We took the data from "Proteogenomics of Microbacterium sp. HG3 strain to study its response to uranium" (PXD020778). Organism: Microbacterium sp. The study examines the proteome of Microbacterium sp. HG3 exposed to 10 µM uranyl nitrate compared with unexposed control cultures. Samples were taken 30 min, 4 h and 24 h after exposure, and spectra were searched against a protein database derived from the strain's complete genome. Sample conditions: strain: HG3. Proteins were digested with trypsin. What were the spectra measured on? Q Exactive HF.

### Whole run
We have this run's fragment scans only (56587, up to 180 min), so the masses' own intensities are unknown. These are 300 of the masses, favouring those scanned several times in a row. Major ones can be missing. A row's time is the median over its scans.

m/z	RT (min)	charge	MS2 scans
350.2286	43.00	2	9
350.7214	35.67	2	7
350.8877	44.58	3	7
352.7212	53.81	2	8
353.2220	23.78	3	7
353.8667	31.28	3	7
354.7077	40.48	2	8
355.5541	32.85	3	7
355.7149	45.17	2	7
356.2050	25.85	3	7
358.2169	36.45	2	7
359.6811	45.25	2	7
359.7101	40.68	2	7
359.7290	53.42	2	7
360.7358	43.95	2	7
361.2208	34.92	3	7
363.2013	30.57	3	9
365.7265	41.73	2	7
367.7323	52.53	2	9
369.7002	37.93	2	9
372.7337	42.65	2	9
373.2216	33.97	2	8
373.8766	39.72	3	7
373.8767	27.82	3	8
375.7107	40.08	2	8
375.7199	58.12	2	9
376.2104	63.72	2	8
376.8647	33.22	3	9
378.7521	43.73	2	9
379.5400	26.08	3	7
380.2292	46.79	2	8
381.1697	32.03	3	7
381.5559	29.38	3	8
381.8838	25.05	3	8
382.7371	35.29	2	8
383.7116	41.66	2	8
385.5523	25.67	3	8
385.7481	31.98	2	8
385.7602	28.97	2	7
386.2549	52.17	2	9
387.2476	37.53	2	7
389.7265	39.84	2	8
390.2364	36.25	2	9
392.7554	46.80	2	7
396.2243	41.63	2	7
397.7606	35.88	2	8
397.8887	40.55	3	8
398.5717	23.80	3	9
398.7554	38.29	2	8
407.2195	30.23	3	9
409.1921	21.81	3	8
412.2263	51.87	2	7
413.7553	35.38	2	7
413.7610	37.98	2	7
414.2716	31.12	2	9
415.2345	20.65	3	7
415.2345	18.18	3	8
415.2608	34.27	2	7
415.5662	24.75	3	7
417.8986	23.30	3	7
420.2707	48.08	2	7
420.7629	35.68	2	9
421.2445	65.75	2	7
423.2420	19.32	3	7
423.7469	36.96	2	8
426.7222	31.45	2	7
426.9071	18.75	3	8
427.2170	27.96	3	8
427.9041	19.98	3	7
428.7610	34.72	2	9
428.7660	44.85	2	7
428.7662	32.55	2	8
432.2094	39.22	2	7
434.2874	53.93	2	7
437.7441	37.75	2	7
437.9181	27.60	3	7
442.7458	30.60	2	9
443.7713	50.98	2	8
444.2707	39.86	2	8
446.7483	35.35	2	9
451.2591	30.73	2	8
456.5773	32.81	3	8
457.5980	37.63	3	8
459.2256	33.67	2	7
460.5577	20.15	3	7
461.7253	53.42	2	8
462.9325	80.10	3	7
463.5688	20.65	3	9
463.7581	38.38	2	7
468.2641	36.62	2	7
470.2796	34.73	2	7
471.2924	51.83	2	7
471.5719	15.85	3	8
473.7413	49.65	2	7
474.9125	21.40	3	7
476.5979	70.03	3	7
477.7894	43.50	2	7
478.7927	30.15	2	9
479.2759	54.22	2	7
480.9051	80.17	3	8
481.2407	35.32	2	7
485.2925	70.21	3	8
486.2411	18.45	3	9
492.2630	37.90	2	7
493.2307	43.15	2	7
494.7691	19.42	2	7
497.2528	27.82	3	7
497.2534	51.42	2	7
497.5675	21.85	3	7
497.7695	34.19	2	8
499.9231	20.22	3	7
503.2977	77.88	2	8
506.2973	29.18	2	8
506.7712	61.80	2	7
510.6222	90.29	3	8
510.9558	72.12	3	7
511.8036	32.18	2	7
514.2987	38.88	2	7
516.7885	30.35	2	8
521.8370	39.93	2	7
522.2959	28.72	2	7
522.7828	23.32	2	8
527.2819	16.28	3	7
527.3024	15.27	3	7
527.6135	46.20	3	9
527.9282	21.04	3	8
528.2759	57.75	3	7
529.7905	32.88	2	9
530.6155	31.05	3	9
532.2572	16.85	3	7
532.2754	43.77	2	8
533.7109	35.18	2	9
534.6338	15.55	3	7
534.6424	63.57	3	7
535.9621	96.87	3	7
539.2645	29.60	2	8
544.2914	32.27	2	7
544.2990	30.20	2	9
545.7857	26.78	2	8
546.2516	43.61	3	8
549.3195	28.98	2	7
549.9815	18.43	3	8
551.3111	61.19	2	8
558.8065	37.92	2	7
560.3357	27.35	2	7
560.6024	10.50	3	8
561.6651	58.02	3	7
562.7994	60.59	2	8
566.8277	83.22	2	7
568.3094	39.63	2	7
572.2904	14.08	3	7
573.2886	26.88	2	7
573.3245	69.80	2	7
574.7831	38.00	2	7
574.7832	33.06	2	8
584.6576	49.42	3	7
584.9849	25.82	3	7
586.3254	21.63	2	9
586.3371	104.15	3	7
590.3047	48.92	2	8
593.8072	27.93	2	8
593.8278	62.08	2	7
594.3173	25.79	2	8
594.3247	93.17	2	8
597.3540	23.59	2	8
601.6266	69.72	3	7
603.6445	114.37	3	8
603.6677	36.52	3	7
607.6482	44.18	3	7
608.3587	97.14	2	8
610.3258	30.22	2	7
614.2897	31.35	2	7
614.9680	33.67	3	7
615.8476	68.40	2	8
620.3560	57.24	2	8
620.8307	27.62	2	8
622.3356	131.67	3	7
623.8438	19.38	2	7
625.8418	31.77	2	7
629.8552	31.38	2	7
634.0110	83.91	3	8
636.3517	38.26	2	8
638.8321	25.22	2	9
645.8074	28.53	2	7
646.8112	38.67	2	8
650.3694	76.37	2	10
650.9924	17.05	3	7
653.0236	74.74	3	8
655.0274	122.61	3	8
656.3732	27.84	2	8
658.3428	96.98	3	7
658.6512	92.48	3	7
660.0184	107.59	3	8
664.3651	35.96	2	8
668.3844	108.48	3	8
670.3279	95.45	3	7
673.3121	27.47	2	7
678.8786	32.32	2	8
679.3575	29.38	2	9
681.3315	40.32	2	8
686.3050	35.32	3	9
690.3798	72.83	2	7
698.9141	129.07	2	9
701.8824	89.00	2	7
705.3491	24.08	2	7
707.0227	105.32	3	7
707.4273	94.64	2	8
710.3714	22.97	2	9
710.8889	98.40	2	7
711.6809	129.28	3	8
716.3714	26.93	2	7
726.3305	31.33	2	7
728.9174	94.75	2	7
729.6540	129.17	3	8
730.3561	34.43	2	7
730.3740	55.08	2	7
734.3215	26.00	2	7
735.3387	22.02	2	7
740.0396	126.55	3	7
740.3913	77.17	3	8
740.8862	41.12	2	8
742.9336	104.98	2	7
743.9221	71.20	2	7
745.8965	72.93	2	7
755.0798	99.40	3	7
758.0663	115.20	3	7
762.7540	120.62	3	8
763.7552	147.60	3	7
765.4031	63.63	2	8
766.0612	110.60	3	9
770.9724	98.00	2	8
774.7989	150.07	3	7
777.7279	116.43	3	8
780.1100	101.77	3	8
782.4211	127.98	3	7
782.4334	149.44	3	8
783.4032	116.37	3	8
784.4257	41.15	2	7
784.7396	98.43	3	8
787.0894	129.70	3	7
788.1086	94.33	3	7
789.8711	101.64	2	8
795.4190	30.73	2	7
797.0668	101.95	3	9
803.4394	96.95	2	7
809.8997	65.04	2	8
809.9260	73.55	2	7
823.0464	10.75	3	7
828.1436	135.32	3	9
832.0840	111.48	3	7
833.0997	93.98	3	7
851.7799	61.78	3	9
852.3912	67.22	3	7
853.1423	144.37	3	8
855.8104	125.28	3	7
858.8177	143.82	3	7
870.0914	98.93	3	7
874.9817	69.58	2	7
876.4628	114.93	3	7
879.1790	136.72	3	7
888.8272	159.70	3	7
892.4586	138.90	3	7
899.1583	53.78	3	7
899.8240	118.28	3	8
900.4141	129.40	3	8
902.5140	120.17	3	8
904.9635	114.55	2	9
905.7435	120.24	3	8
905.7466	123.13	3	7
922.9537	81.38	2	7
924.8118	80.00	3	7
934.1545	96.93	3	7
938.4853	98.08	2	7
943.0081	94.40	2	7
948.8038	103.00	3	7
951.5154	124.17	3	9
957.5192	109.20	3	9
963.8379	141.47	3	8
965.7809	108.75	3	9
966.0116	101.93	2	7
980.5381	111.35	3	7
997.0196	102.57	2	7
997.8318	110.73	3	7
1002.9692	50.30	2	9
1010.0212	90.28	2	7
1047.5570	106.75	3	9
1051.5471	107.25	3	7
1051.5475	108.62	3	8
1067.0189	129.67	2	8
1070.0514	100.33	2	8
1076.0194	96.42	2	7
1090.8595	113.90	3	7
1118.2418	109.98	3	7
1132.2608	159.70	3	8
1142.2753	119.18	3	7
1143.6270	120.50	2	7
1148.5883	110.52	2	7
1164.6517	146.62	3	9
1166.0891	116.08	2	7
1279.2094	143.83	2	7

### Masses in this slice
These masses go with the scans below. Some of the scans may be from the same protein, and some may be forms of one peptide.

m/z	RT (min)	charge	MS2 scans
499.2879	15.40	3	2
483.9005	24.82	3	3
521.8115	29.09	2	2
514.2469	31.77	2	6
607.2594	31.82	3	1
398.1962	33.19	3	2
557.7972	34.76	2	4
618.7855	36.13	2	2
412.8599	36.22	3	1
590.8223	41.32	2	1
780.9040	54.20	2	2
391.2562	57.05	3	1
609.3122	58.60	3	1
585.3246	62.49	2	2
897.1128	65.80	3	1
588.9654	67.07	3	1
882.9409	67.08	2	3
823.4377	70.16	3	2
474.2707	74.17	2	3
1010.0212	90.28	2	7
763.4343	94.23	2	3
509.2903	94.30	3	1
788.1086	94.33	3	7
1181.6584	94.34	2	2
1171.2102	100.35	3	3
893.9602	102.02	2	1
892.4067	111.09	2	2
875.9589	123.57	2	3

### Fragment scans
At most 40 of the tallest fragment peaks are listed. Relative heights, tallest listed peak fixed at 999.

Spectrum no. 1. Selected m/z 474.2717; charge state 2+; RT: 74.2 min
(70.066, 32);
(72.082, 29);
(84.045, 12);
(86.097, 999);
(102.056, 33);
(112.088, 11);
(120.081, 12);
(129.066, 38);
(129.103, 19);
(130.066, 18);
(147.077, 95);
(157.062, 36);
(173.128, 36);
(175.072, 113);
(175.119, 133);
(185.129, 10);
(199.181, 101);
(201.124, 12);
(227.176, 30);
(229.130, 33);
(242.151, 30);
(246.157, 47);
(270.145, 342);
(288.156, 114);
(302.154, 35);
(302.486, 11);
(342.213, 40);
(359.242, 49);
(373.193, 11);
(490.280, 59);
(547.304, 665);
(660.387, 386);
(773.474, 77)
Annotation: 175.119 y1; 246.157 y2; 359.242 y3; 490.280 y4; 547.304 y5; 660.387 y6; 773.474 y7; 175.072 b2; 288.156 b3; 229.130 y2-NH3; 342.213 y3-NH3; 157.062 b2-H2O; 270.145 b3-H2O; 147.077 a2; 173.128 int. SL-CO; 185.129 int. LA; 199.181 int. LL-CO; 201.124 int. SL; 227.176 int. LL; 302.154 int. LGM; 373.193 int. GMLA; 86.097 immonium L/I; 112.088 immonium R-NH3
First choice: SSLLGMLAR
Conf.: very strong, 99%
Next best: none
Source protein: Proline/glycine betaine ABC transporter permease (PWF71_00705, A0AAJ6ANP3, Microbacterium maritypicum)

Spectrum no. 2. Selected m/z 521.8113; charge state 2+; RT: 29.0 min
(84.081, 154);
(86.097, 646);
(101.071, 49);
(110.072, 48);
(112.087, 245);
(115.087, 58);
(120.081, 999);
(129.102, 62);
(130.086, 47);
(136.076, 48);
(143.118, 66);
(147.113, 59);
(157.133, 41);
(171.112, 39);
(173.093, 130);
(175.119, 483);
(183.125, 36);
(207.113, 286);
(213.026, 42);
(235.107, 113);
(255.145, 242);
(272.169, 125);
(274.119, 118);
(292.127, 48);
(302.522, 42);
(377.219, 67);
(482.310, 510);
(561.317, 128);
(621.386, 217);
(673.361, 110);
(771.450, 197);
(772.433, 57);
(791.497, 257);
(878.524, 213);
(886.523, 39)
Annotation: 175.119 y1; 272.169 y2; 482.310 y4; 235.107 b2; 292.127 b3; 561.317 b5; 771.450 b7; 255.145 y2-NH3; 621.386 y5-NH3; 791.497 y7-NH3; 878.524 y8-NH3; 274.119 b3-H2O; 377.219 b7-H2O 2+; 207.113 a2; 143.118 int. GI-CO; 171.112 int. GI; 86.097 immonium L/I; 112.087 immonium R-NH3; 120.081 immonium F
First choice: FSGIRPLPR
Conf.: very strong, 99%
Next best: none
Source protein: Glycerol-3-phosphate dehydrogenase (MLI01_07490, A0A4Y4B6K1, Microbacterium maritypicum)

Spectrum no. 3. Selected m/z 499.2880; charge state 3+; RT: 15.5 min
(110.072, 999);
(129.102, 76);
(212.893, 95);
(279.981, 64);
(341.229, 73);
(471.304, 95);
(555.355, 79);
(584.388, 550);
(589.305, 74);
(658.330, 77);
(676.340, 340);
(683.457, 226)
Annotation: 471.304 y4; 584.388 y5; 683.457 y6; 589.305 b5; 676.340 b6; 129.102 y1-H2O; 658.330 b6-H2O; 341.229 int. LAR; 110.072 immonium H
First choice: GRFVESHVLARPK
Conf.: strong, 90%
Next best: none

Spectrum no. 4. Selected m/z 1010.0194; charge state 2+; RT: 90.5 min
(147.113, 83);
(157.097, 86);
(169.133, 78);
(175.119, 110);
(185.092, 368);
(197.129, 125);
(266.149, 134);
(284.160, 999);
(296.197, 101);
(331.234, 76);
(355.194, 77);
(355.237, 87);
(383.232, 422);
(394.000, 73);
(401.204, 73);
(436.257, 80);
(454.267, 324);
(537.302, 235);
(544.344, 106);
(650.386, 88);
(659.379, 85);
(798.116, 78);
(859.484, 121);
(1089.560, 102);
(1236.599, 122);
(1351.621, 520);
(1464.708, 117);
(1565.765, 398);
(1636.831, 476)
Annotation: 147.113 y1; 331.234 y3; 544.344 y6; 659.379 y7; 859.484 y9; 1089.560 y11; 1236.599 y12; 1351.621 y13; 1464.708 y14; 1565.765 y15; 1636.831 y16; 185.092 b2; 284.160 b3; 383.232 b4; 454.267 b5; 266.149 b3-H2O; 436.257 b5-H2O; 537.302 b6-H2O; 650.386 b7-H2O; 157.097 a2; 169.133 int. PV-CO; 197.129 int. PV; 296.197 int. PVV; 401.204 int. ATID
First choice: SPVVATIDFDDSIDAAAIAK
Conf.: very strong, 99%
Next best: none
Source protein: phosphoserine transaminase (F6W70_04055, A0AAD3ZZJ2, Microbacterium maritypicum)

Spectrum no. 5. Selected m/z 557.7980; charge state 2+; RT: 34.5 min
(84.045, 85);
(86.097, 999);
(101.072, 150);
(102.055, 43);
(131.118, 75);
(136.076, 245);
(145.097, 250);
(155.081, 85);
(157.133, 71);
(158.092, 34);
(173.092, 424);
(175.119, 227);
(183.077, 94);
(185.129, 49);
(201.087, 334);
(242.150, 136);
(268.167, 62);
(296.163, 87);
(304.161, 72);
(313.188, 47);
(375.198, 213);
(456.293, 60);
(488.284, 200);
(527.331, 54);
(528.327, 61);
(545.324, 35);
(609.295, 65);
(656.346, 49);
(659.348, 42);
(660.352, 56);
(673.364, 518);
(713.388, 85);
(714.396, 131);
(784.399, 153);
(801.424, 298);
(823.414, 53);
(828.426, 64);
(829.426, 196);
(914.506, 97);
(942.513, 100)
Annotation: 175.119 y1; 304.161 y2; 375.198 y3; 488.284 y4; 673.364 y6; 801.424 y7; 914.506 y8; 201.087 b2; 158.092 y1-NH3; 784.399 y7-NH3; 183.077 b2-H2O; 296.163 b3-H2O; 609.295 b6-H2O; 102.055 a1; 173.092 a2; 157.133 int. AL-CO; 185.129 int. AL; 242.150 int. LQ; 313.188 int. ALQ; 84.045 immonium E-H2O; 86.097 immonium L/I; 101.072 immonium Q
First choice: EALQNALAER
Conf.: very strong, 99%
Next best: none

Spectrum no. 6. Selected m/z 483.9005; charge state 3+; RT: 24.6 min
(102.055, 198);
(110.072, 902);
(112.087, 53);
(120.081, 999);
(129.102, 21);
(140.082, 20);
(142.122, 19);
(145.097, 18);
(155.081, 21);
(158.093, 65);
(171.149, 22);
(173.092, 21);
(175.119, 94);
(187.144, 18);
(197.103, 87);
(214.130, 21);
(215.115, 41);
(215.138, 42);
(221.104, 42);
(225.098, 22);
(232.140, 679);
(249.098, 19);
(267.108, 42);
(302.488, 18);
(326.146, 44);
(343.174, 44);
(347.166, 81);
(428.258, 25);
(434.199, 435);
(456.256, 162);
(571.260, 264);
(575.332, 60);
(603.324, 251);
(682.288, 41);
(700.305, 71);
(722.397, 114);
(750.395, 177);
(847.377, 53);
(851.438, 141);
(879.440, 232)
Annotation: 175.119 y1; 232.140 y2; 347.166 y3; 434.199 y4; 571.260 y5; 700.305 y6; 847.377 y7; 214.130 b2; 343.174 b3; 456.256 b4; 603.324 b5; 750.395 b6; 879.440 b7; 158.093 y1-NH3; 215.115 y2-NH3; 682.288 y6-H2O; 197.103 b2-NH3; 326.146 b3-NH3; 575.332 a5; 722.397 a6; 851.438 a7; 225.098 int. HS; 249.098 int. EH-H2O; 267.108 int. EH; 102.055 immonium E; 110.072 immonium H; 112.087 immonium R-NH3; 120.081 immonium F
First choice: GREIFFEHSDGR
Conf.: very strong, 99%
Next best: none
Source protein: Glycerol-3-phosphate dehydrogenase (MLI01_07490, A0A4Y4B6K1, Microbacterium maritypicum)

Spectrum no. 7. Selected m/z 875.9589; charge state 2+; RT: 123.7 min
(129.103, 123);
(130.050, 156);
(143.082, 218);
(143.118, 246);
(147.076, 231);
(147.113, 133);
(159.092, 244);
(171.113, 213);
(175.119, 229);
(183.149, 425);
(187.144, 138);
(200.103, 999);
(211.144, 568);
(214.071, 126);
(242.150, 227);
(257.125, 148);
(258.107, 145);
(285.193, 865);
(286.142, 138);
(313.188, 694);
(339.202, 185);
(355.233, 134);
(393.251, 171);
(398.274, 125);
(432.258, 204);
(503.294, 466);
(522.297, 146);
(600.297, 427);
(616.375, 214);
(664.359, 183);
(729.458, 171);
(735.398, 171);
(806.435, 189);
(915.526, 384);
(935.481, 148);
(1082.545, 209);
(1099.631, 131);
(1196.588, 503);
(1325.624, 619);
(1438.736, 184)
Annotation: 147.113 y1; 393.251 y3; 522.297 y4; 664.359 y6; 735.398 y7; 806.435 y8; 935.481 y9; 1082.545 y10; 1196.588 y11; 1325.624 y12; 1438.736 y13; 143.082 b2; 200.103 b3; 313.188 b4; 129.103 y1-H2O; 285.193 a4; 143.118 int. GL-CO; 171.113 int. GL; 242.150 int. AGL; 355.233 int. AGLL
First choice: AAGLLENFEAAAAEFVK
Conf.: very strong, 99%
Next best: none

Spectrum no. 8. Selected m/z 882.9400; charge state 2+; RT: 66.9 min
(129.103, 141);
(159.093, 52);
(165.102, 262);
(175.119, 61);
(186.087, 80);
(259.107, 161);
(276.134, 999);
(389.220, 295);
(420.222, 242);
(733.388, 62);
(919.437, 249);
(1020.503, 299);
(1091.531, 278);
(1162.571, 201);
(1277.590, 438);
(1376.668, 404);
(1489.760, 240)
Annotation: 175.119 y1; 420.222 y4; 733.388 y7; 919.437 y9; 1020.503 y10; 1091.531 y11; 1162.571 y12; 1277.590 y13; 1376.668 y14; 1489.760 y15; 276.134 b2; 389.220 b3; 259.107 b2-NH3
First choice: FQIVDAATGEVVDSSAR
Conf.: very strong, 99%
Next best: none

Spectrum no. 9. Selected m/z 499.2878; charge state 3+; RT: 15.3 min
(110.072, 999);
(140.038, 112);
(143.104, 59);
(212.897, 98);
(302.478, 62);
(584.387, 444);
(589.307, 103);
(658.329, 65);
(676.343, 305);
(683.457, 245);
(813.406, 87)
Same precursor as scan 3 and at about the same time. The peaks in common include that scan's b5, b6, y5 and y6.
Annotation: 584.387 y5; 683.457 y6; 589.307 b5; 676.343 b6; 813.406 b7; 658.329 b6-H2O; 110.072 immonium H
First choice: GRFVESHVLARPK
Conf.: strong, 90%
Next best: none

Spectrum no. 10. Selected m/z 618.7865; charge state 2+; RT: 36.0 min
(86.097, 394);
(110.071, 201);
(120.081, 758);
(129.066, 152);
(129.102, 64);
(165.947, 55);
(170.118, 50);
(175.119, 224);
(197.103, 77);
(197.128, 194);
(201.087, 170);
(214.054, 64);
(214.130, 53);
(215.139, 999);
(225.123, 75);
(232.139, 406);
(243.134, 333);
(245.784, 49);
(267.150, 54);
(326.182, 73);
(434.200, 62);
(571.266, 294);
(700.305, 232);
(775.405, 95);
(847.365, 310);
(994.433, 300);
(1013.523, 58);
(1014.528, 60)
Against scan 6, the neutral mass is about 213.12 Da lighter. Shared peaks include that scan's y1, y2, y4, y5, y6 and y7. Shifted by that mass: scan 6's b4 to 243.134 (b2 here).
Annotation: 175.119 y1; 232.139 y2; 434.200 y4; 571.266 y5; 700.305 y6; 847.365 y7; 994.433 y8; 243.134 b2; 214.130 y2-H2O; 225.123 b2-H2O; 215.139 a2; 86.097 immonium L/I; 110.071 immonium H; 120.081 immonium F
First choice: EIFFEHSDGR
Conf.: very strong, 99%
Next best: none
Source protein: Glycerol-3-phosphate dehydrogenase (MLI01_07490, A0A4Y4B6K1, Microbacterium maritypicum)

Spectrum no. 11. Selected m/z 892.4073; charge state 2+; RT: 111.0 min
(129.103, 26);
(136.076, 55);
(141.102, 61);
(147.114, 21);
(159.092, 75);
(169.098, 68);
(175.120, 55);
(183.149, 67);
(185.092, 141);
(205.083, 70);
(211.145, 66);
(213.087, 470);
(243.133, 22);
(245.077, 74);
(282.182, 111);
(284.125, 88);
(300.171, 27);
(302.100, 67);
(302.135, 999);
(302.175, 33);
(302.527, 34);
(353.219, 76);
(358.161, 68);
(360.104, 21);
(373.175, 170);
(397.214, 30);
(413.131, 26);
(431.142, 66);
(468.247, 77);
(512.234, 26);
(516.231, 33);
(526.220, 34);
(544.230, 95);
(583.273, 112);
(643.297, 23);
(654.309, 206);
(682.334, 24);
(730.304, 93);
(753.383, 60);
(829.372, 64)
Annotation: 205.083 y2; 302.135 y3; 373.175 y4; 302.100 b3; 431.142 b4; 544.230 b5; 730.304 b6; 829.372 b7; 284.125 y3-H2O; 413.131 b4-H2O; 526.220 b5-H2O; 516.231 a5; 141.102 int. AP-CO; 169.098 int. AP; 183.149 int. PL-CO; 185.092 int. DP-CO; 211.145 int. PL; 213.087 int. DP; 243.133 int. EL; 245.077 int. DE; 282.182 int. PLA; 300.171 int. LW; 353.219 int. PLAA; 358.161 int. DEL; 360.104 int. DDE; 159.092 immonium W
First choice: ADDELWVADDPLAAPDA
Conf.: very strong, 99%
Next best: none
Source protein: DNA helicase (NMQ05_00105, A0ACD4B6D4, Microbacterium maritypicum)

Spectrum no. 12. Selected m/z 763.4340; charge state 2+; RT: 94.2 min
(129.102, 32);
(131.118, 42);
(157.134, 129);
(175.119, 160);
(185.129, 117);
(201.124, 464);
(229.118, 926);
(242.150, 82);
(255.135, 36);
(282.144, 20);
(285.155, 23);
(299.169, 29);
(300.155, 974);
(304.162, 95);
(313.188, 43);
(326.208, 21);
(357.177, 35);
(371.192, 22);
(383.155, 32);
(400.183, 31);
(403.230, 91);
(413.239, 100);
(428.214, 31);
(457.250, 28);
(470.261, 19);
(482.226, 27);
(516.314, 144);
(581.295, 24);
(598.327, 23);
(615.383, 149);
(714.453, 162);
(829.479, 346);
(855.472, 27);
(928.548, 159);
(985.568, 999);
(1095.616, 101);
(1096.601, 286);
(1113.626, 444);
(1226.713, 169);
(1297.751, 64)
Annotation: 175.119 y1; 304.162 y2; 403.230 y3; 516.314 y4; 615.383 y5; 714.453 y6; 829.479 y7; 928.548 y8; 985.568 y9; 1113.626 y10; 1226.713 y11; 1297.751 y12; 229.118 b2; 300.155 b3; 413.239 b4; 1095.616 y10-H2O; 1096.601 y10-NH3; 282.144 b3-H2O; 581.295 b6-NH3; 201.124 a2; 157.134 int. LA-CO; 185.129 int. LA; 242.150 int. LQ; 285.155 int. QGV; 299.169 int. LQG; 313.188 int. ALQ; 371.192 int. GVDV; 400.183 int. QGVD
First choice: DLALQGVDVVLVER
Conf.: very strong, 99%
Next best: none
Source protein: Glycerol-3-phosphate dehydrogenase (MLI01_07490, A0A4Y4B6K1, Microbacterium maritypicum)

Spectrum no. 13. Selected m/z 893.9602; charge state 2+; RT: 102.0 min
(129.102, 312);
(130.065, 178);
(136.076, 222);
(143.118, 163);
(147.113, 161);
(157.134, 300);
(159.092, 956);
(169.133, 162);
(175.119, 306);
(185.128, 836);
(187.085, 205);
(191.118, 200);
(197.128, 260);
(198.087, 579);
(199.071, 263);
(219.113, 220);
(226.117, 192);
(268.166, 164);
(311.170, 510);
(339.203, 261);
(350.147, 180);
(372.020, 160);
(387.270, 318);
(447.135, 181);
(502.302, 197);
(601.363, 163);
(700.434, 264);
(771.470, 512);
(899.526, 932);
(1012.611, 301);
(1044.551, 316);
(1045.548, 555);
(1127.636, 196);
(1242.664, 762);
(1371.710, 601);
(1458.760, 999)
Annotation: 175.119 y1; 387.270 y3; 502.302 y4; 601.363 y5; 700.434 y6; 771.470 y7; 899.526 y8; 1012.611 y9; 1127.636 y10; 1242.664 y11; 1371.710 y12; 198.087 b2-H2O; 199.071 b2-NH3; 311.170 b3-H2O; 447.135 int. SEDD
First choice: QSISEDDIQAVVDVLR
Conf.: very strong, 99%
Next best: none

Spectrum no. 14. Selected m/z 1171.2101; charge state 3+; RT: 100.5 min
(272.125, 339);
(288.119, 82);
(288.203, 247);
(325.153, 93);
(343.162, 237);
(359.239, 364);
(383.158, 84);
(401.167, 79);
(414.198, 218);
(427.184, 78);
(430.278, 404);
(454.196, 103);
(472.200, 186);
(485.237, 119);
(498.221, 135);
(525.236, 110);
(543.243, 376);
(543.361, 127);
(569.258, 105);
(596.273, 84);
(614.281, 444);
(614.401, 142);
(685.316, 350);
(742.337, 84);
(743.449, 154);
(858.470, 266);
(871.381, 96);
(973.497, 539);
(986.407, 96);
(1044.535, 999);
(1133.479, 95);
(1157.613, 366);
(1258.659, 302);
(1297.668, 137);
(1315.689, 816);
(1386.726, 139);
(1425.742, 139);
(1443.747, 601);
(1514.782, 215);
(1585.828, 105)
Annotation: 288.203 y2; 359.239 y3; 430.278 y4; 543.361 y5; 614.401 y6; 743.449 y7; 858.470 y8; 973.497 y9; 1044.535 y10; 1157.613 y11; 1258.659 y12; 1315.689 y13; 1386.726 y14; 1443.747 y15; 1514.782 y16; 1585.828 y17; 272.125 b3; 343.162 b4; 472.200 b5; 543.243 b6; 614.281 b7; 685.316 b8; 742.337 b9; 871.381 b10; 986.407 b11; 1133.479 b12; 1297.668 y13-H2O; 1425.742 y15-H2O; 325.153 b4-H2O; 454.196 b5-H2O; 525.236 b6-H2O; 596.273 b7-H2O; 288.119 int. SEA; 401.167 int. AEAE
First choice: AAEAEAAAGEDFGGQSFTSEAAGAGTLADDEALAALR
Conf.: very strong, 99%
Next best: none

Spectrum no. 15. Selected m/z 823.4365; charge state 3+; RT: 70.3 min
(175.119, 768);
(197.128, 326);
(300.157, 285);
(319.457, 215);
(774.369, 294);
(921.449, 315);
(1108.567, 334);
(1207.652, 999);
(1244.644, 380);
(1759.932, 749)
Annotation: 175.119 y1; 1108.567 b10; 1207.652 b11; 1759.932 b16; 1244.644 y10-NH3; 197.128 a2
First choice: [-17.0265]-QLGSLNREQVVPVIQDTYNRR
Conf.: very weak, 25%
Next best: [-17.0265]-QLGSINREQVVPVIQDTYNRR - very weak, 25%; [-17.0265]-QLGSLNREQVVPVLQDTYNRR - very weak, 10%
These differ only by I and L, which have the same mass.
Source protein: DNA helicase (NMQ05_00105, A0ACD4B6D4, Microbacterium maritypicum), if the peptide is right

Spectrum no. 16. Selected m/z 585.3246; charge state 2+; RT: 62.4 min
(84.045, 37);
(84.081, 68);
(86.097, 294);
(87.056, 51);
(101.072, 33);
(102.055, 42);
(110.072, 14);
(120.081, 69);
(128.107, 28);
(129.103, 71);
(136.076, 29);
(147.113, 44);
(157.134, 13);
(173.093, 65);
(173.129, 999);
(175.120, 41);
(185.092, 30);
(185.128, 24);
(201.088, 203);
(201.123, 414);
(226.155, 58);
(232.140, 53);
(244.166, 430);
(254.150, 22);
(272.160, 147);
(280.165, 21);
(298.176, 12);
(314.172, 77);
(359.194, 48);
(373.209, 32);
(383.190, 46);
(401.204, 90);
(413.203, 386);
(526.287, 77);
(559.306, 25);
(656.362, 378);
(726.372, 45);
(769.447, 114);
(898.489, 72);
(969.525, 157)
Annotation: 147.113 y1; 244.166 y2; 359.194 y3; 559.306 y5; 656.362 y6; 769.447 y7; 898.489 y8; 969.525 y9; 201.123 b2; 272.160 b3; 401.204 b4; 129.103 y1-H2O; 226.155 y2-H2O; 254.150 b3-H2O; 383.190 b4-H2O; 173.129 a2; 373.209 a4; 157.134 int. LA-CO; 173.093 int. AE-CO; 185.092 int. PS; 185.128 int. LA; 201.088 int. AE; 280.165 int. LPS-H2O; 298.176 int. LPS; 314.172 int. LAE; 413.203 int. PSLD; 84.045 immonium E-H2O; 84.081 immonium K-NH3; 86.097 immonium L/I; 102.055 immonium E
First choice: SLAELPSLDPK
Conf.: very strong, 99%
Next best: none
Source protein: Glycerol-3-phosphate dehydrogenase (MLI01_07490, A0A4Y4B6K1, Microbacterium maritypicum)

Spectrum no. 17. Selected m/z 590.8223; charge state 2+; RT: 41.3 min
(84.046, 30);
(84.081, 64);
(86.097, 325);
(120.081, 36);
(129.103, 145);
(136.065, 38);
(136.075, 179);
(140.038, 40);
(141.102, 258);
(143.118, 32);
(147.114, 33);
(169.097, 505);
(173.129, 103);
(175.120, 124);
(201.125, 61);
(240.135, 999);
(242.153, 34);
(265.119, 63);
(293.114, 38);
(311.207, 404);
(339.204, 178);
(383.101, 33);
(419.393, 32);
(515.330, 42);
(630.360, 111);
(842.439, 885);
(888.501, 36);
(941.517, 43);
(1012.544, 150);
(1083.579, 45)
Annotation: 175.120 y1; 515.330 y4; 630.360 y5; 842.439 y7; 941.517 y8; 1012.544 y9; 1083.579 y10; 169.097 b2; 240.135 b3; 339.204 b4; 141.102 a2; 311.207 a4; 242.153 int. LQ; 84.046 immonium Q-NH3; 86.097 immonium L/I
First choice: PAAVPDDVLQR
Conf.: very strong, 99%
Next best: none

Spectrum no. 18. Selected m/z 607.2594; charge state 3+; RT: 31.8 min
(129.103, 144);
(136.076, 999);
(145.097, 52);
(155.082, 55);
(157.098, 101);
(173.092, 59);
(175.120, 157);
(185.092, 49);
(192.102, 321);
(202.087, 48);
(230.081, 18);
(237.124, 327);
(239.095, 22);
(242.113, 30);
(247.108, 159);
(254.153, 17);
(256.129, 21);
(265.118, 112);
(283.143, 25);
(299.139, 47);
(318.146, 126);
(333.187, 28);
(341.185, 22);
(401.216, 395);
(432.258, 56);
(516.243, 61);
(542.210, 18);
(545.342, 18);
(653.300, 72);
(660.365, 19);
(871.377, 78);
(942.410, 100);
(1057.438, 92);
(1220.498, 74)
Annotation: 175.120 y1; 401.216 y3; 516.243 y4; 653.300 y5; 871.377 y7; 942.410 y8; 1057.438 y9; 1220.498 y10; 265.118 b2; 192.102 y3-H2O 2+; 247.108 b2-H2O; 318.146 b3-H2O; 237.124 a2; 145.097 int. TA-CO; 155.082 int. TA-H2O; 173.092 int. TA; 136.076 immonium Y
First choice: YTATYYDASMHDPER
Conf.: very strong, 99%
Next best: none
Source protein: Glycerol-3-phosphate dehydrogenase (MLI01_07490, A0A4Y4B6K1, Microbacterium maritypicum)

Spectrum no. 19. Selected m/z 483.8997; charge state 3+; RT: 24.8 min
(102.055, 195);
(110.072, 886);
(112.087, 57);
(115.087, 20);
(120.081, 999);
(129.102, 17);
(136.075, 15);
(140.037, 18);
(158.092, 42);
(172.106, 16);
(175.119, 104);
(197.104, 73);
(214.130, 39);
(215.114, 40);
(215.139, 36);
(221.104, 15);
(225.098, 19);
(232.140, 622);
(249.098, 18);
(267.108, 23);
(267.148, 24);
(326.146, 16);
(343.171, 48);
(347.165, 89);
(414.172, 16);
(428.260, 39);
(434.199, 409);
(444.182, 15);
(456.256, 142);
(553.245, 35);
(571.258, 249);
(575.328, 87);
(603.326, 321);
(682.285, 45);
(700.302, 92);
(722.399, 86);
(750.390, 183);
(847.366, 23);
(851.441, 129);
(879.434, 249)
The same precursor as scan 6 and at about the same time. Shared peaks include scan 6's b7, y1, y2, y3, y4, y5, y6 and y7.
Annotation: 175.119 y1; 232.140 y2; 347.165 y3; 434.199 y4; 571.258 y5; 700.302 y6; 847.366 y7; 214.130 b2; 343.171 b3; 456.256 b4; 603.326 b5; 750.390 b6; 879.434 b7; 158.092 y1-NH3; 215.114 y2-NH3; 553.245 y5-H2O; 682.285 y6-H2O; 197.104 b2-NH3; 326.146 b3-NH3; 428.260 a4; 575.328 a5; 722.399 a6; 851.441 a7; 225.098 int. HS; 249.098 int. EH-H2O; 267.108 int. EH; 102.055 immonium E; 110.072 immonium H; 112.087 immonium R-NH3; 120.081 immonium F
First choice: GREIFFEHSDGR
Conf.: very strong, 99%
Next best: none
Source protein: Glycerol-3-phosphate dehydrogenase (MLI01_07490, A0A4Y4B6K1, Microbacterium maritypicum)

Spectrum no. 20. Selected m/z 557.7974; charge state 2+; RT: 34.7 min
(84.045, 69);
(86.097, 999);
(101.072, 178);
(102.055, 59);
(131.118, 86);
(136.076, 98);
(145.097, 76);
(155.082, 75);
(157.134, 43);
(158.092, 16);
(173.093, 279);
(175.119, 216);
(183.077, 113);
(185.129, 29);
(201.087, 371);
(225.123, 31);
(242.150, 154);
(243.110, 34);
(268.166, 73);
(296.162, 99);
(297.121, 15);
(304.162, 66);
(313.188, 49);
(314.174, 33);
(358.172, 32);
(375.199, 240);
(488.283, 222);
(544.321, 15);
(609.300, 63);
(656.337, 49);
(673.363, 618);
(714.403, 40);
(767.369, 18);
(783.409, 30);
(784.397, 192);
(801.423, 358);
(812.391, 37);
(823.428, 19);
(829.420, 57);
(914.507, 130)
Same precursor as scan 5 and at about the same time. The peaks in common include scan 5's b2, y1, y2, y3, y4, y6, y7 and y8.
Annotation: 175.119 y1; 304.162 y2; 375.199 y3; 488.283 y4; 673.363 y6; 801.423 y7; 914.507 y8; 201.087 b2; 314.174 b3; 158.092 y1-NH3; 358.172 y3-NH3; 656.337 y6-NH3; 783.409 y7-H2O; 784.397 y7-NH3; 183.077 b2-H2O; 296.162 b3-H2O; 609.300 b6-H2O; 102.055 a1; 173.093 a2; 157.134 int. AL-CO; 185.129 int. AL; 242.150 int. LQ; 243.110 int. QN; 313.188 int. ALQ; 84.045 immonium E-H2O; 86.097 immonium L/I; 101.072 immonium Q
First choice: EALQNALAER
Conf.: very strong, 99%
Next best: none

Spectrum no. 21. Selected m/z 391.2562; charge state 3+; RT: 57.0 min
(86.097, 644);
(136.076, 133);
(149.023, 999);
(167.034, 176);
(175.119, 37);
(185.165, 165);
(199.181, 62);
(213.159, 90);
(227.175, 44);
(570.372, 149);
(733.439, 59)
Annotation: 175.119 y1; 570.372 y5; 733.439 y6; 213.159 b2; 185.165 a2; 199.181 int. LI-CO; 227.175 int. LI; 86.097 immonium L/I; 136.076 immonium Y
First choice: IVLIYPLKGR
Conf.: strong, 90%
Next best: none
Source protein: Glycerol-3-phosphate dehydrogenase (MLI01_07490, A0A4Y4B6K1, Microbacterium maritypicum)

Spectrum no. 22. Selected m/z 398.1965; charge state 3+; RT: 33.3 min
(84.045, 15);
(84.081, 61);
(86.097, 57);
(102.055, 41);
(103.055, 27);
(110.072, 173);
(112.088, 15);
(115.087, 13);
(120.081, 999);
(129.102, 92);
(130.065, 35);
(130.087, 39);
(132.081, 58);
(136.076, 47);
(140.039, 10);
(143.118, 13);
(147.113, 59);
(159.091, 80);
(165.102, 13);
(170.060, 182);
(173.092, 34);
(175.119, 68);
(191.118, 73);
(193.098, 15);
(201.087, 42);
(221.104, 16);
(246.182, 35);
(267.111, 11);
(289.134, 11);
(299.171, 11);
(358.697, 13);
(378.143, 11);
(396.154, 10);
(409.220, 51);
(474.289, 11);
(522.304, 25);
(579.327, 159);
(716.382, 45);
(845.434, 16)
Annotation: 175.119 y1; 409.220 y3; 522.304 y4; 579.327 y5; 716.382 y6; 358.697 y6 2+; 845.434 y7; 191.118 a2; 173.092 int. AE-CO; 201.087 int. AE; 267.111 int. EH; 378.143 int. EEH-H2O; 396.154 int. EEH; 84.045 immonium E-H2O; 86.097 immonium L/I; 102.055 immonium E; 110.072 immonium H; 112.088 immonium R-NH3; 120.081 immonium F
First choice: FAEEHGISFR
Conf.: very strong, 99%
Next best: none

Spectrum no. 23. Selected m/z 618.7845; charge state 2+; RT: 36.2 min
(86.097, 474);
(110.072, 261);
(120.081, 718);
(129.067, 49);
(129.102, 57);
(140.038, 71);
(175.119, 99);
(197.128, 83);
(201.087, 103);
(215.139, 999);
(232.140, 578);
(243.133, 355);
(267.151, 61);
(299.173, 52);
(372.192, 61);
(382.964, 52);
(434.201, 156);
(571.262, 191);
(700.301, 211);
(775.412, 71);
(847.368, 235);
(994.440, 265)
Same precursor as scan 10 and at about the same time. The peaks in common include scan 10's b2, y1, y2, y4, y5, y6, y7 and y8.
Annotation: 175.119 y1; 232.140 y2; 434.201 y4; 571.262 y5; 700.301 y6; 847.368 y7; 994.440 y8; 243.133 b2; 372.192 b3-H2O; 215.139 a2; 86.097 immonium L/I; 110.072 immonium H; 120.081 immonium F
First choice: EIFFEHSDGR
Conf.: very strong, 99%
Next best: none
Source protein: Glycerol-3-phosphate dehydrogenase (MLI01_07490, A0A4Y4B6K1, Microbacterium maritypicum)

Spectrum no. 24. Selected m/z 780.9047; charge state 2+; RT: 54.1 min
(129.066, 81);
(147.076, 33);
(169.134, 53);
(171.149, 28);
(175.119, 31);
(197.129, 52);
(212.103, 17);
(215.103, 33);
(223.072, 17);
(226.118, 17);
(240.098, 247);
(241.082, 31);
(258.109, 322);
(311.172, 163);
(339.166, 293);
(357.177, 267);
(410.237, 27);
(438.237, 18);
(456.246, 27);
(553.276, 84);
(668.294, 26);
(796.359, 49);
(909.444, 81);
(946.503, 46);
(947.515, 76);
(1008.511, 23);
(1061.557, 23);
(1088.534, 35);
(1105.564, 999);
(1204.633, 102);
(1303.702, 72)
Annotation: 175.119 y1; 553.276 y4; 668.294 y5; 796.359 y6; 909.444 y7; 1008.511 y8; 1105.564 y9; 1204.633 y10; 1303.702 y11; 258.109 b2; 357.177 b3; 456.246 b4; 1088.534 y9-NH3; 240.098 b2-H2O; 241.082 b2-NH3; 339.166 b3-H2O; 438.237 b4-H2O; 169.134 int. VP-CO; 197.129 int. VP
First choice: EQVVPVIQDTYNR
Conf.: moderate, 75%
Next best: EQVVPVLQDTYNR - very weak, 25%
These differ only by I and L, which have the same mass.
Source protein: DNA helicase (NMQ05_00105, A0ACD4B6D4, Microbacterium maritypicum)

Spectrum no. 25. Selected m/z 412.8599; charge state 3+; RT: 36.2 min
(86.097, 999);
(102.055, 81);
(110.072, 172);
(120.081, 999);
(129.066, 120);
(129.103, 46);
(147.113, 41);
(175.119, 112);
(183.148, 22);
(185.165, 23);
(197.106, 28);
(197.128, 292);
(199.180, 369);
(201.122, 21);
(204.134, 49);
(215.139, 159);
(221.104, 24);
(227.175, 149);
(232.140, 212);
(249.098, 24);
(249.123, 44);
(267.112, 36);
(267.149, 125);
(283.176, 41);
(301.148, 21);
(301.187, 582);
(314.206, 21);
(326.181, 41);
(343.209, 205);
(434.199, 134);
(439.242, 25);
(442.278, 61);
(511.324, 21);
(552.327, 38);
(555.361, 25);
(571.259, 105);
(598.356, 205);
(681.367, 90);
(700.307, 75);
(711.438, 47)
The same neutral mass as scan 10, at another charge and at about the same time. The peaks in common include that scan's y1, y2, y4, y5 and y6.
Annotation: 175.119 y1; 232.140 y2; 434.199 y4; 571.259 y5; 700.307 y6; 102.055 a1; 215.139 a2; 249.098 int. EH-H2O; 267.112 int. EH; 86.097 immonium L/I; 110.072 immonium H; 120.081 immonium F
First choice: EIFFEHSDGR
Conf.: very strong, 99%
Next best: none
Source protein: Glycerol-3-phosphate dehydrogenase (MLI01_07490, A0A4Y4B6K1, Microbacterium maritypicum)

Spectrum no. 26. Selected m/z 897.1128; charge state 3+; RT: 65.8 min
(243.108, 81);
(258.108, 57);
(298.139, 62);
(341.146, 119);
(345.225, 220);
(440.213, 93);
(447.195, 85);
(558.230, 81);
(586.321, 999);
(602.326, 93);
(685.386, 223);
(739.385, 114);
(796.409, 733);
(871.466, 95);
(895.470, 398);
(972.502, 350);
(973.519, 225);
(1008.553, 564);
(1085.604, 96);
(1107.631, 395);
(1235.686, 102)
Annotation: 345.225 y3; 602.326 y6; 739.385 y7; 796.409 y8; 895.470 y9; 1008.553 y10; 1107.631 y11; 1235.686 y12; 243.108 int. QN; 258.108 int. AAD; 558.230 int. WENQ
First choice: LQNDANQLWENQQVLVGHAADVAR
Conf.: strong, 90%
Next best: none
Source protein: a variant or close relative of DNA helicase (NMQ05_00105, A0ACD4B6D4, Microbacterium maritypicum)

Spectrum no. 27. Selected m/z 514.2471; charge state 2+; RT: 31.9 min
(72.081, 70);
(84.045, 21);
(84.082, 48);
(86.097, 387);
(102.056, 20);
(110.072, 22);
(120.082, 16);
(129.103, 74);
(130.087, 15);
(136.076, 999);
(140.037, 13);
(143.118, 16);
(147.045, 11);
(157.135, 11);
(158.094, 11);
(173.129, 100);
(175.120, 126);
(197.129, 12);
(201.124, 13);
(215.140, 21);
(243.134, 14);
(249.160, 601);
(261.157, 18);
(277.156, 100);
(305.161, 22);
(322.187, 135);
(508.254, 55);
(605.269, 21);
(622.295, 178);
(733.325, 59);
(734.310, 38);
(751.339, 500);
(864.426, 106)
Annotation: 175.120 y1; 322.187 y2; 508.254 y4; 622.295 y5; 751.339 y6; 864.426 y7; 277.156 b2; 158.094 y1-NH3; 305.161 y2-NH3; 605.269 y5-NH3; 733.325 y6-H2O; 734.310 y6-NH3; 249.160 a2; 215.140 int. LE-CO; 243.134 int. LE; 84.045 immonium E-H2O; 86.097 immonium L/I; 102.056 immonium E; 120.082 immonium F; 136.076 immonium Y
First choice: YLENGEFR
Conf.: very strong, 99%
Next best: none
Source protein: Glycerol-3-phosphate dehydrogenase (MLI01_07490, A0A4Y4B6K1, Microbacterium maritypicum)

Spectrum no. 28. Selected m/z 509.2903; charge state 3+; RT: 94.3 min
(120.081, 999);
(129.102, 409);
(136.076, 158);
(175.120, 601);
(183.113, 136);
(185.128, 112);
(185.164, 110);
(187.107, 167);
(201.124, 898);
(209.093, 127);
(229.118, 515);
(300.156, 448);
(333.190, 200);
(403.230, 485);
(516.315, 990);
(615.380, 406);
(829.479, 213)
The same neutral mass as scan 12, at another charge and at about the same time. Recurring here: scan 12's b2, b3, y1, y3, y4, y5 and y7.
Annotation: 175.120 y1; 403.230 y3; 516.315 y4; 615.380 y5; 829.479 y7; 229.118 b2; 300.156 b3; 201.124 a2; 185.128 int. LA
First choice: DLALQGVDVVLVER
Conf.: very strong, 99%
Next best: none
Source protein: Glycerol-3-phosphate dehydrogenase (MLI01_07490, A0A4Y4B6K1, Microbacterium maritypicum)

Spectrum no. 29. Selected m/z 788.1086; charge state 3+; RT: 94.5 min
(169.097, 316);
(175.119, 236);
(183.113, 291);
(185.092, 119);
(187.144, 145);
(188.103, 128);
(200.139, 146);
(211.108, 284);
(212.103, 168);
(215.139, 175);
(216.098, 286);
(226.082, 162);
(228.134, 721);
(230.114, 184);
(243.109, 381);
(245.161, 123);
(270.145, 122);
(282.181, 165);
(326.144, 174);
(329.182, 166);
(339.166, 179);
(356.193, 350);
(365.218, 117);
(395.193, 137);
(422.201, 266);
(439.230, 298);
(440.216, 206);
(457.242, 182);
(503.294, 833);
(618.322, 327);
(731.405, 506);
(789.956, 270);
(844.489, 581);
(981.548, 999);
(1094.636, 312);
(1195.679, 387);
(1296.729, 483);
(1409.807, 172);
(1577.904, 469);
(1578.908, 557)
Annotation: 175.119 y1; 503.294 y4; 618.322 y5; 731.405 y6; 844.489 y7; 981.548 y8; 1094.636 y9; 1195.679 y10; 1296.729 y11; 1409.807 y12; 1577.904 y14; 228.134 b2; 356.193 b3; 457.242 b4; 211.108 b2-NH3; 339.166 b3-NH3; 439.230 b4-H2O; 440.216 b4-NH3; 200.139 a2; 169.097 int. PA; 187.144 int. TL-CO; 188.103 int. NT-CO; 212.103 int. QT-H2O; 215.139 int. TL; 216.098 int. NT; 230.114 int. QT; 243.109 int. NQ; 270.145 int. TPA; 282.181 int. PAL; 329.182 int. TLN; 1578.908 y14 13C
First choice: LNQTLNTPALTTLHLLDSQLR
Conf.: very strong, 99%
Next best: none
Source protein: phosphoserine transaminase (F6W70_04055, A0AAD3ZZJ2, Microbacterium maritypicum)

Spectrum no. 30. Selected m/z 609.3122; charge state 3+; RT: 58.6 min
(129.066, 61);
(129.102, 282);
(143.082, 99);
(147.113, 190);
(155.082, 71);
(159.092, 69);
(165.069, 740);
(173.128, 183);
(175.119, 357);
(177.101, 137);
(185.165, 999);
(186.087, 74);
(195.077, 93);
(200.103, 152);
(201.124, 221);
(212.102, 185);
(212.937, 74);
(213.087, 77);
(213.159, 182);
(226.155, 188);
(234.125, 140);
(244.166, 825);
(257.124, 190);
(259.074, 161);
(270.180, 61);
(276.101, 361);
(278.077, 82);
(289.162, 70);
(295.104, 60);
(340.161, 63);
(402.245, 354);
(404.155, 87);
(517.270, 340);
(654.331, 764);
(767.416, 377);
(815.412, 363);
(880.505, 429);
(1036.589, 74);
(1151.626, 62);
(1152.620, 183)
Annotation: 175.119 y1; 289.162 y2; 402.245 y3; 517.270 y4; 654.331 y5; 767.416 y6; 880.505 y7; 1036.589 y9; 1151.626 y10; 276.101 b2; 404.155 b3; 212.102 b2-CH4SO; 259.074 b2-NH3; 340.161 b3-CH4SO; 270.180 int. GVL
First choice: M[+15.9949]QQASLDGVLIHDINR
Conf.: very strong, 99%
Next best: none

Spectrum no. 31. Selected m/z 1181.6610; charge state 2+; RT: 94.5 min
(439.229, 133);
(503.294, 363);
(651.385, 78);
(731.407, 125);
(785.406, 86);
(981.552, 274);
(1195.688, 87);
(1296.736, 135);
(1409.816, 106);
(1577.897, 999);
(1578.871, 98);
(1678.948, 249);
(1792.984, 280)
The same neutral mass as scan 29, at another charge and at about the same time. The peaks in common include scan 29's y4, y6, y8, y10, y11, y12 and y14.
Annotation: 503.294 y4; 731.407 y6; 981.552 y8; 1195.688 y10; 1296.736 y11; 1409.816 y12; 1577.897 y14; 1678.948 y15; 1792.984 y16; 785.406 b7; 439.229 b4-H2O
First choice: LNQTLNTPALTTLHLLDSQLR
Conf.: strong, 90%
Next best: none
Source protein: phosphoserine transaminase (F6W70_04055, A0AAD3ZZJ2, Microbacterium maritypicum)

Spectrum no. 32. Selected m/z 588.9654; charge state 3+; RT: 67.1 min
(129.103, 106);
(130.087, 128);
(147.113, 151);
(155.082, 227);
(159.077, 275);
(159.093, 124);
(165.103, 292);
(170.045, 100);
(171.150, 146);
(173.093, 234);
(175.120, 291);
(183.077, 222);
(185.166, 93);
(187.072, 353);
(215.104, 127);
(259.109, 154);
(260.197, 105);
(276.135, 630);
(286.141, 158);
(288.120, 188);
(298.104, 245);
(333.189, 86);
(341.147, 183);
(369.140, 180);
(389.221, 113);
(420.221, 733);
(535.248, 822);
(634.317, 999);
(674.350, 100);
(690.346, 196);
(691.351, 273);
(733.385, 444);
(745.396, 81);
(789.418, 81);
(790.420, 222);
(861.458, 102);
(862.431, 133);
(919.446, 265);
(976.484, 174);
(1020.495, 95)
Same neutral mass as scan 8, in a different charge state and at about the same time. The peaks in common include that scan's b2, b3, y1, y4, y7, y9 and y10.
Annotation: 175.120 y1; 333.189 y3; 420.221 y4; 535.248 y5; 634.317 y6; 733.385 y7; 862.431 y8; 919.446 y9; 1020.495 y10; 276.135 b2; 389.221 b3; 674.350 b6; 745.396 b7; 259.109 b2-NH3; 155.082 int. AT-H2O; 159.077 int. TG; 173.093 int. AT; 187.072 int. DA; 215.104 int. VD; 286.141 int. VDA; 288.120 int. TGE
First choice: FQIVDAATGEVVDSSAR
Conf.: very strong, 99%
Next best: none

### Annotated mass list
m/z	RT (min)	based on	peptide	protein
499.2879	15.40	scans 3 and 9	GRFVESHVLARPK	-
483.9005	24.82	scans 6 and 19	GREIFFEHSDGR	Glycerol-3-phosphate dehydrogenase (A0A4Y4B6K1)
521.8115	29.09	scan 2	FSGIRPLPR	Glycerol-3-phosphate dehydrogenase (A0A4Y4B6K1)
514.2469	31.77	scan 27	YLENGEFR	Glycerol-3-phosphate dehydrogenase (A0A4Y4B6K1)
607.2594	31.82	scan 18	YTATYYDASMHDPER	Glycerol-3-phosphate dehydrogenase (A0A4Y4B6K1)
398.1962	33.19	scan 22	FAEEHGISFR	-
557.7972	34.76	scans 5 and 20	EALQNALAER	-
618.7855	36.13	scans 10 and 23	EIFFEHSDGR	Glycerol-3-phosphate dehydrogenase (A0A4Y4B6K1)
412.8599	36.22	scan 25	EIFFEHSDGR	Glycerol-3-phosphate dehydrogenase (A0A4Y4B6K1)
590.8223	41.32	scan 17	PAAVPDDVLQR	-
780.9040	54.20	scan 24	EQVVPVIQDTYNR (I or L uncertain)	DNA helicase (A0ACD4B6D4)
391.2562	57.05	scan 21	IVLIYPLKGR	Glycerol-3-phosphate dehydrogenase (A0A4Y4B6K1)
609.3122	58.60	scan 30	M[+15.9949]QQASLDGVLIHDINR	-
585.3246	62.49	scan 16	SLAELPSLDPK	Glycerol-3-phosphate dehydrogenase (A0A4Y4B6K1)
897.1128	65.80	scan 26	LQNDANQLWENQQVLVGHAADVAR	a variant or close relative of DNA helicase (A0ACD4B6D4)
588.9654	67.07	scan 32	FQIVDAATGEVVDSSAR	-
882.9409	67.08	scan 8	FQIVDAATGEVVDSSAR	-
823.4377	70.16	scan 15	[-17.0265]-QLGSLNREQVVPVIQDTYNRR (only a guess)	DNA helicase (A0ACD4B6D4), if the peptide is right
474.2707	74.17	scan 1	SSLLGMLAR	Proline/glycine betaine ABC transporter permease (A0AAJ6ANP3)
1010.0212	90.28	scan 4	SPVVATIDFDDSIDAAAIAK	phosphoserine transaminase (A0AAD3ZZJ2)
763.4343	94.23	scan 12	DLALQGVDVVLVER	Glycerol-3-phosphate dehydrogenase (A0A4Y4B6K1)
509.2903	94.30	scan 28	DLALQGVDVVLVER	Glycerol-3-phosphate dehydrogenase (A0A4Y4B6K1)
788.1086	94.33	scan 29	LNQTLNTPALTTLHLLDSQLR	phosphoserine transaminase (A0AAD3ZZJ2)
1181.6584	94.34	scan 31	LNQTLNTPALTTLHLLDSQLR	phosphoserine transaminase (A0AAD3ZZJ2)
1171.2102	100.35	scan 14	AAEAEAAAGEDFGGQSFTSEAAGAGTLADDEALAALR	-
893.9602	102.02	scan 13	QSISEDDIQAVVDVLR	-
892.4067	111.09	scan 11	ADDELWVADDPLAAPDA	DNA helicase (A0ACD4B6D4)
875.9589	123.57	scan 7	AAGLLENFEAAAAEFVK	-

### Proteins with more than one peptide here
- Scans 2, 6, 10, 12, 16, 18, 19, 21, 23, 25, 27 and 28: 8 peptides of Glycerol-3-phosphate dehydrogenase (MLI01_07490, A0A4Y4B6K1, Microbacterium maritypicum). These scans cover residues 40-53, 74-81, 168-178, 181-195, 288-309 and 357-365 of its 569 residues.
- Scans 4, 29 and 31: 2 peptides of phosphoserine transaminase (F6W70_04055, A0AAD3ZZJ2, Microbacterium maritypicum). These scans cover residues 238-258 and 301-320 of its 370 residues.
- Scans 11, 24 and 26: 3 peptides of DNA helicase (NMQ05_00105, A0ACD4B6D4, Microbacterium maritypicum) or of its close relatives. Scan 15 may belong here too.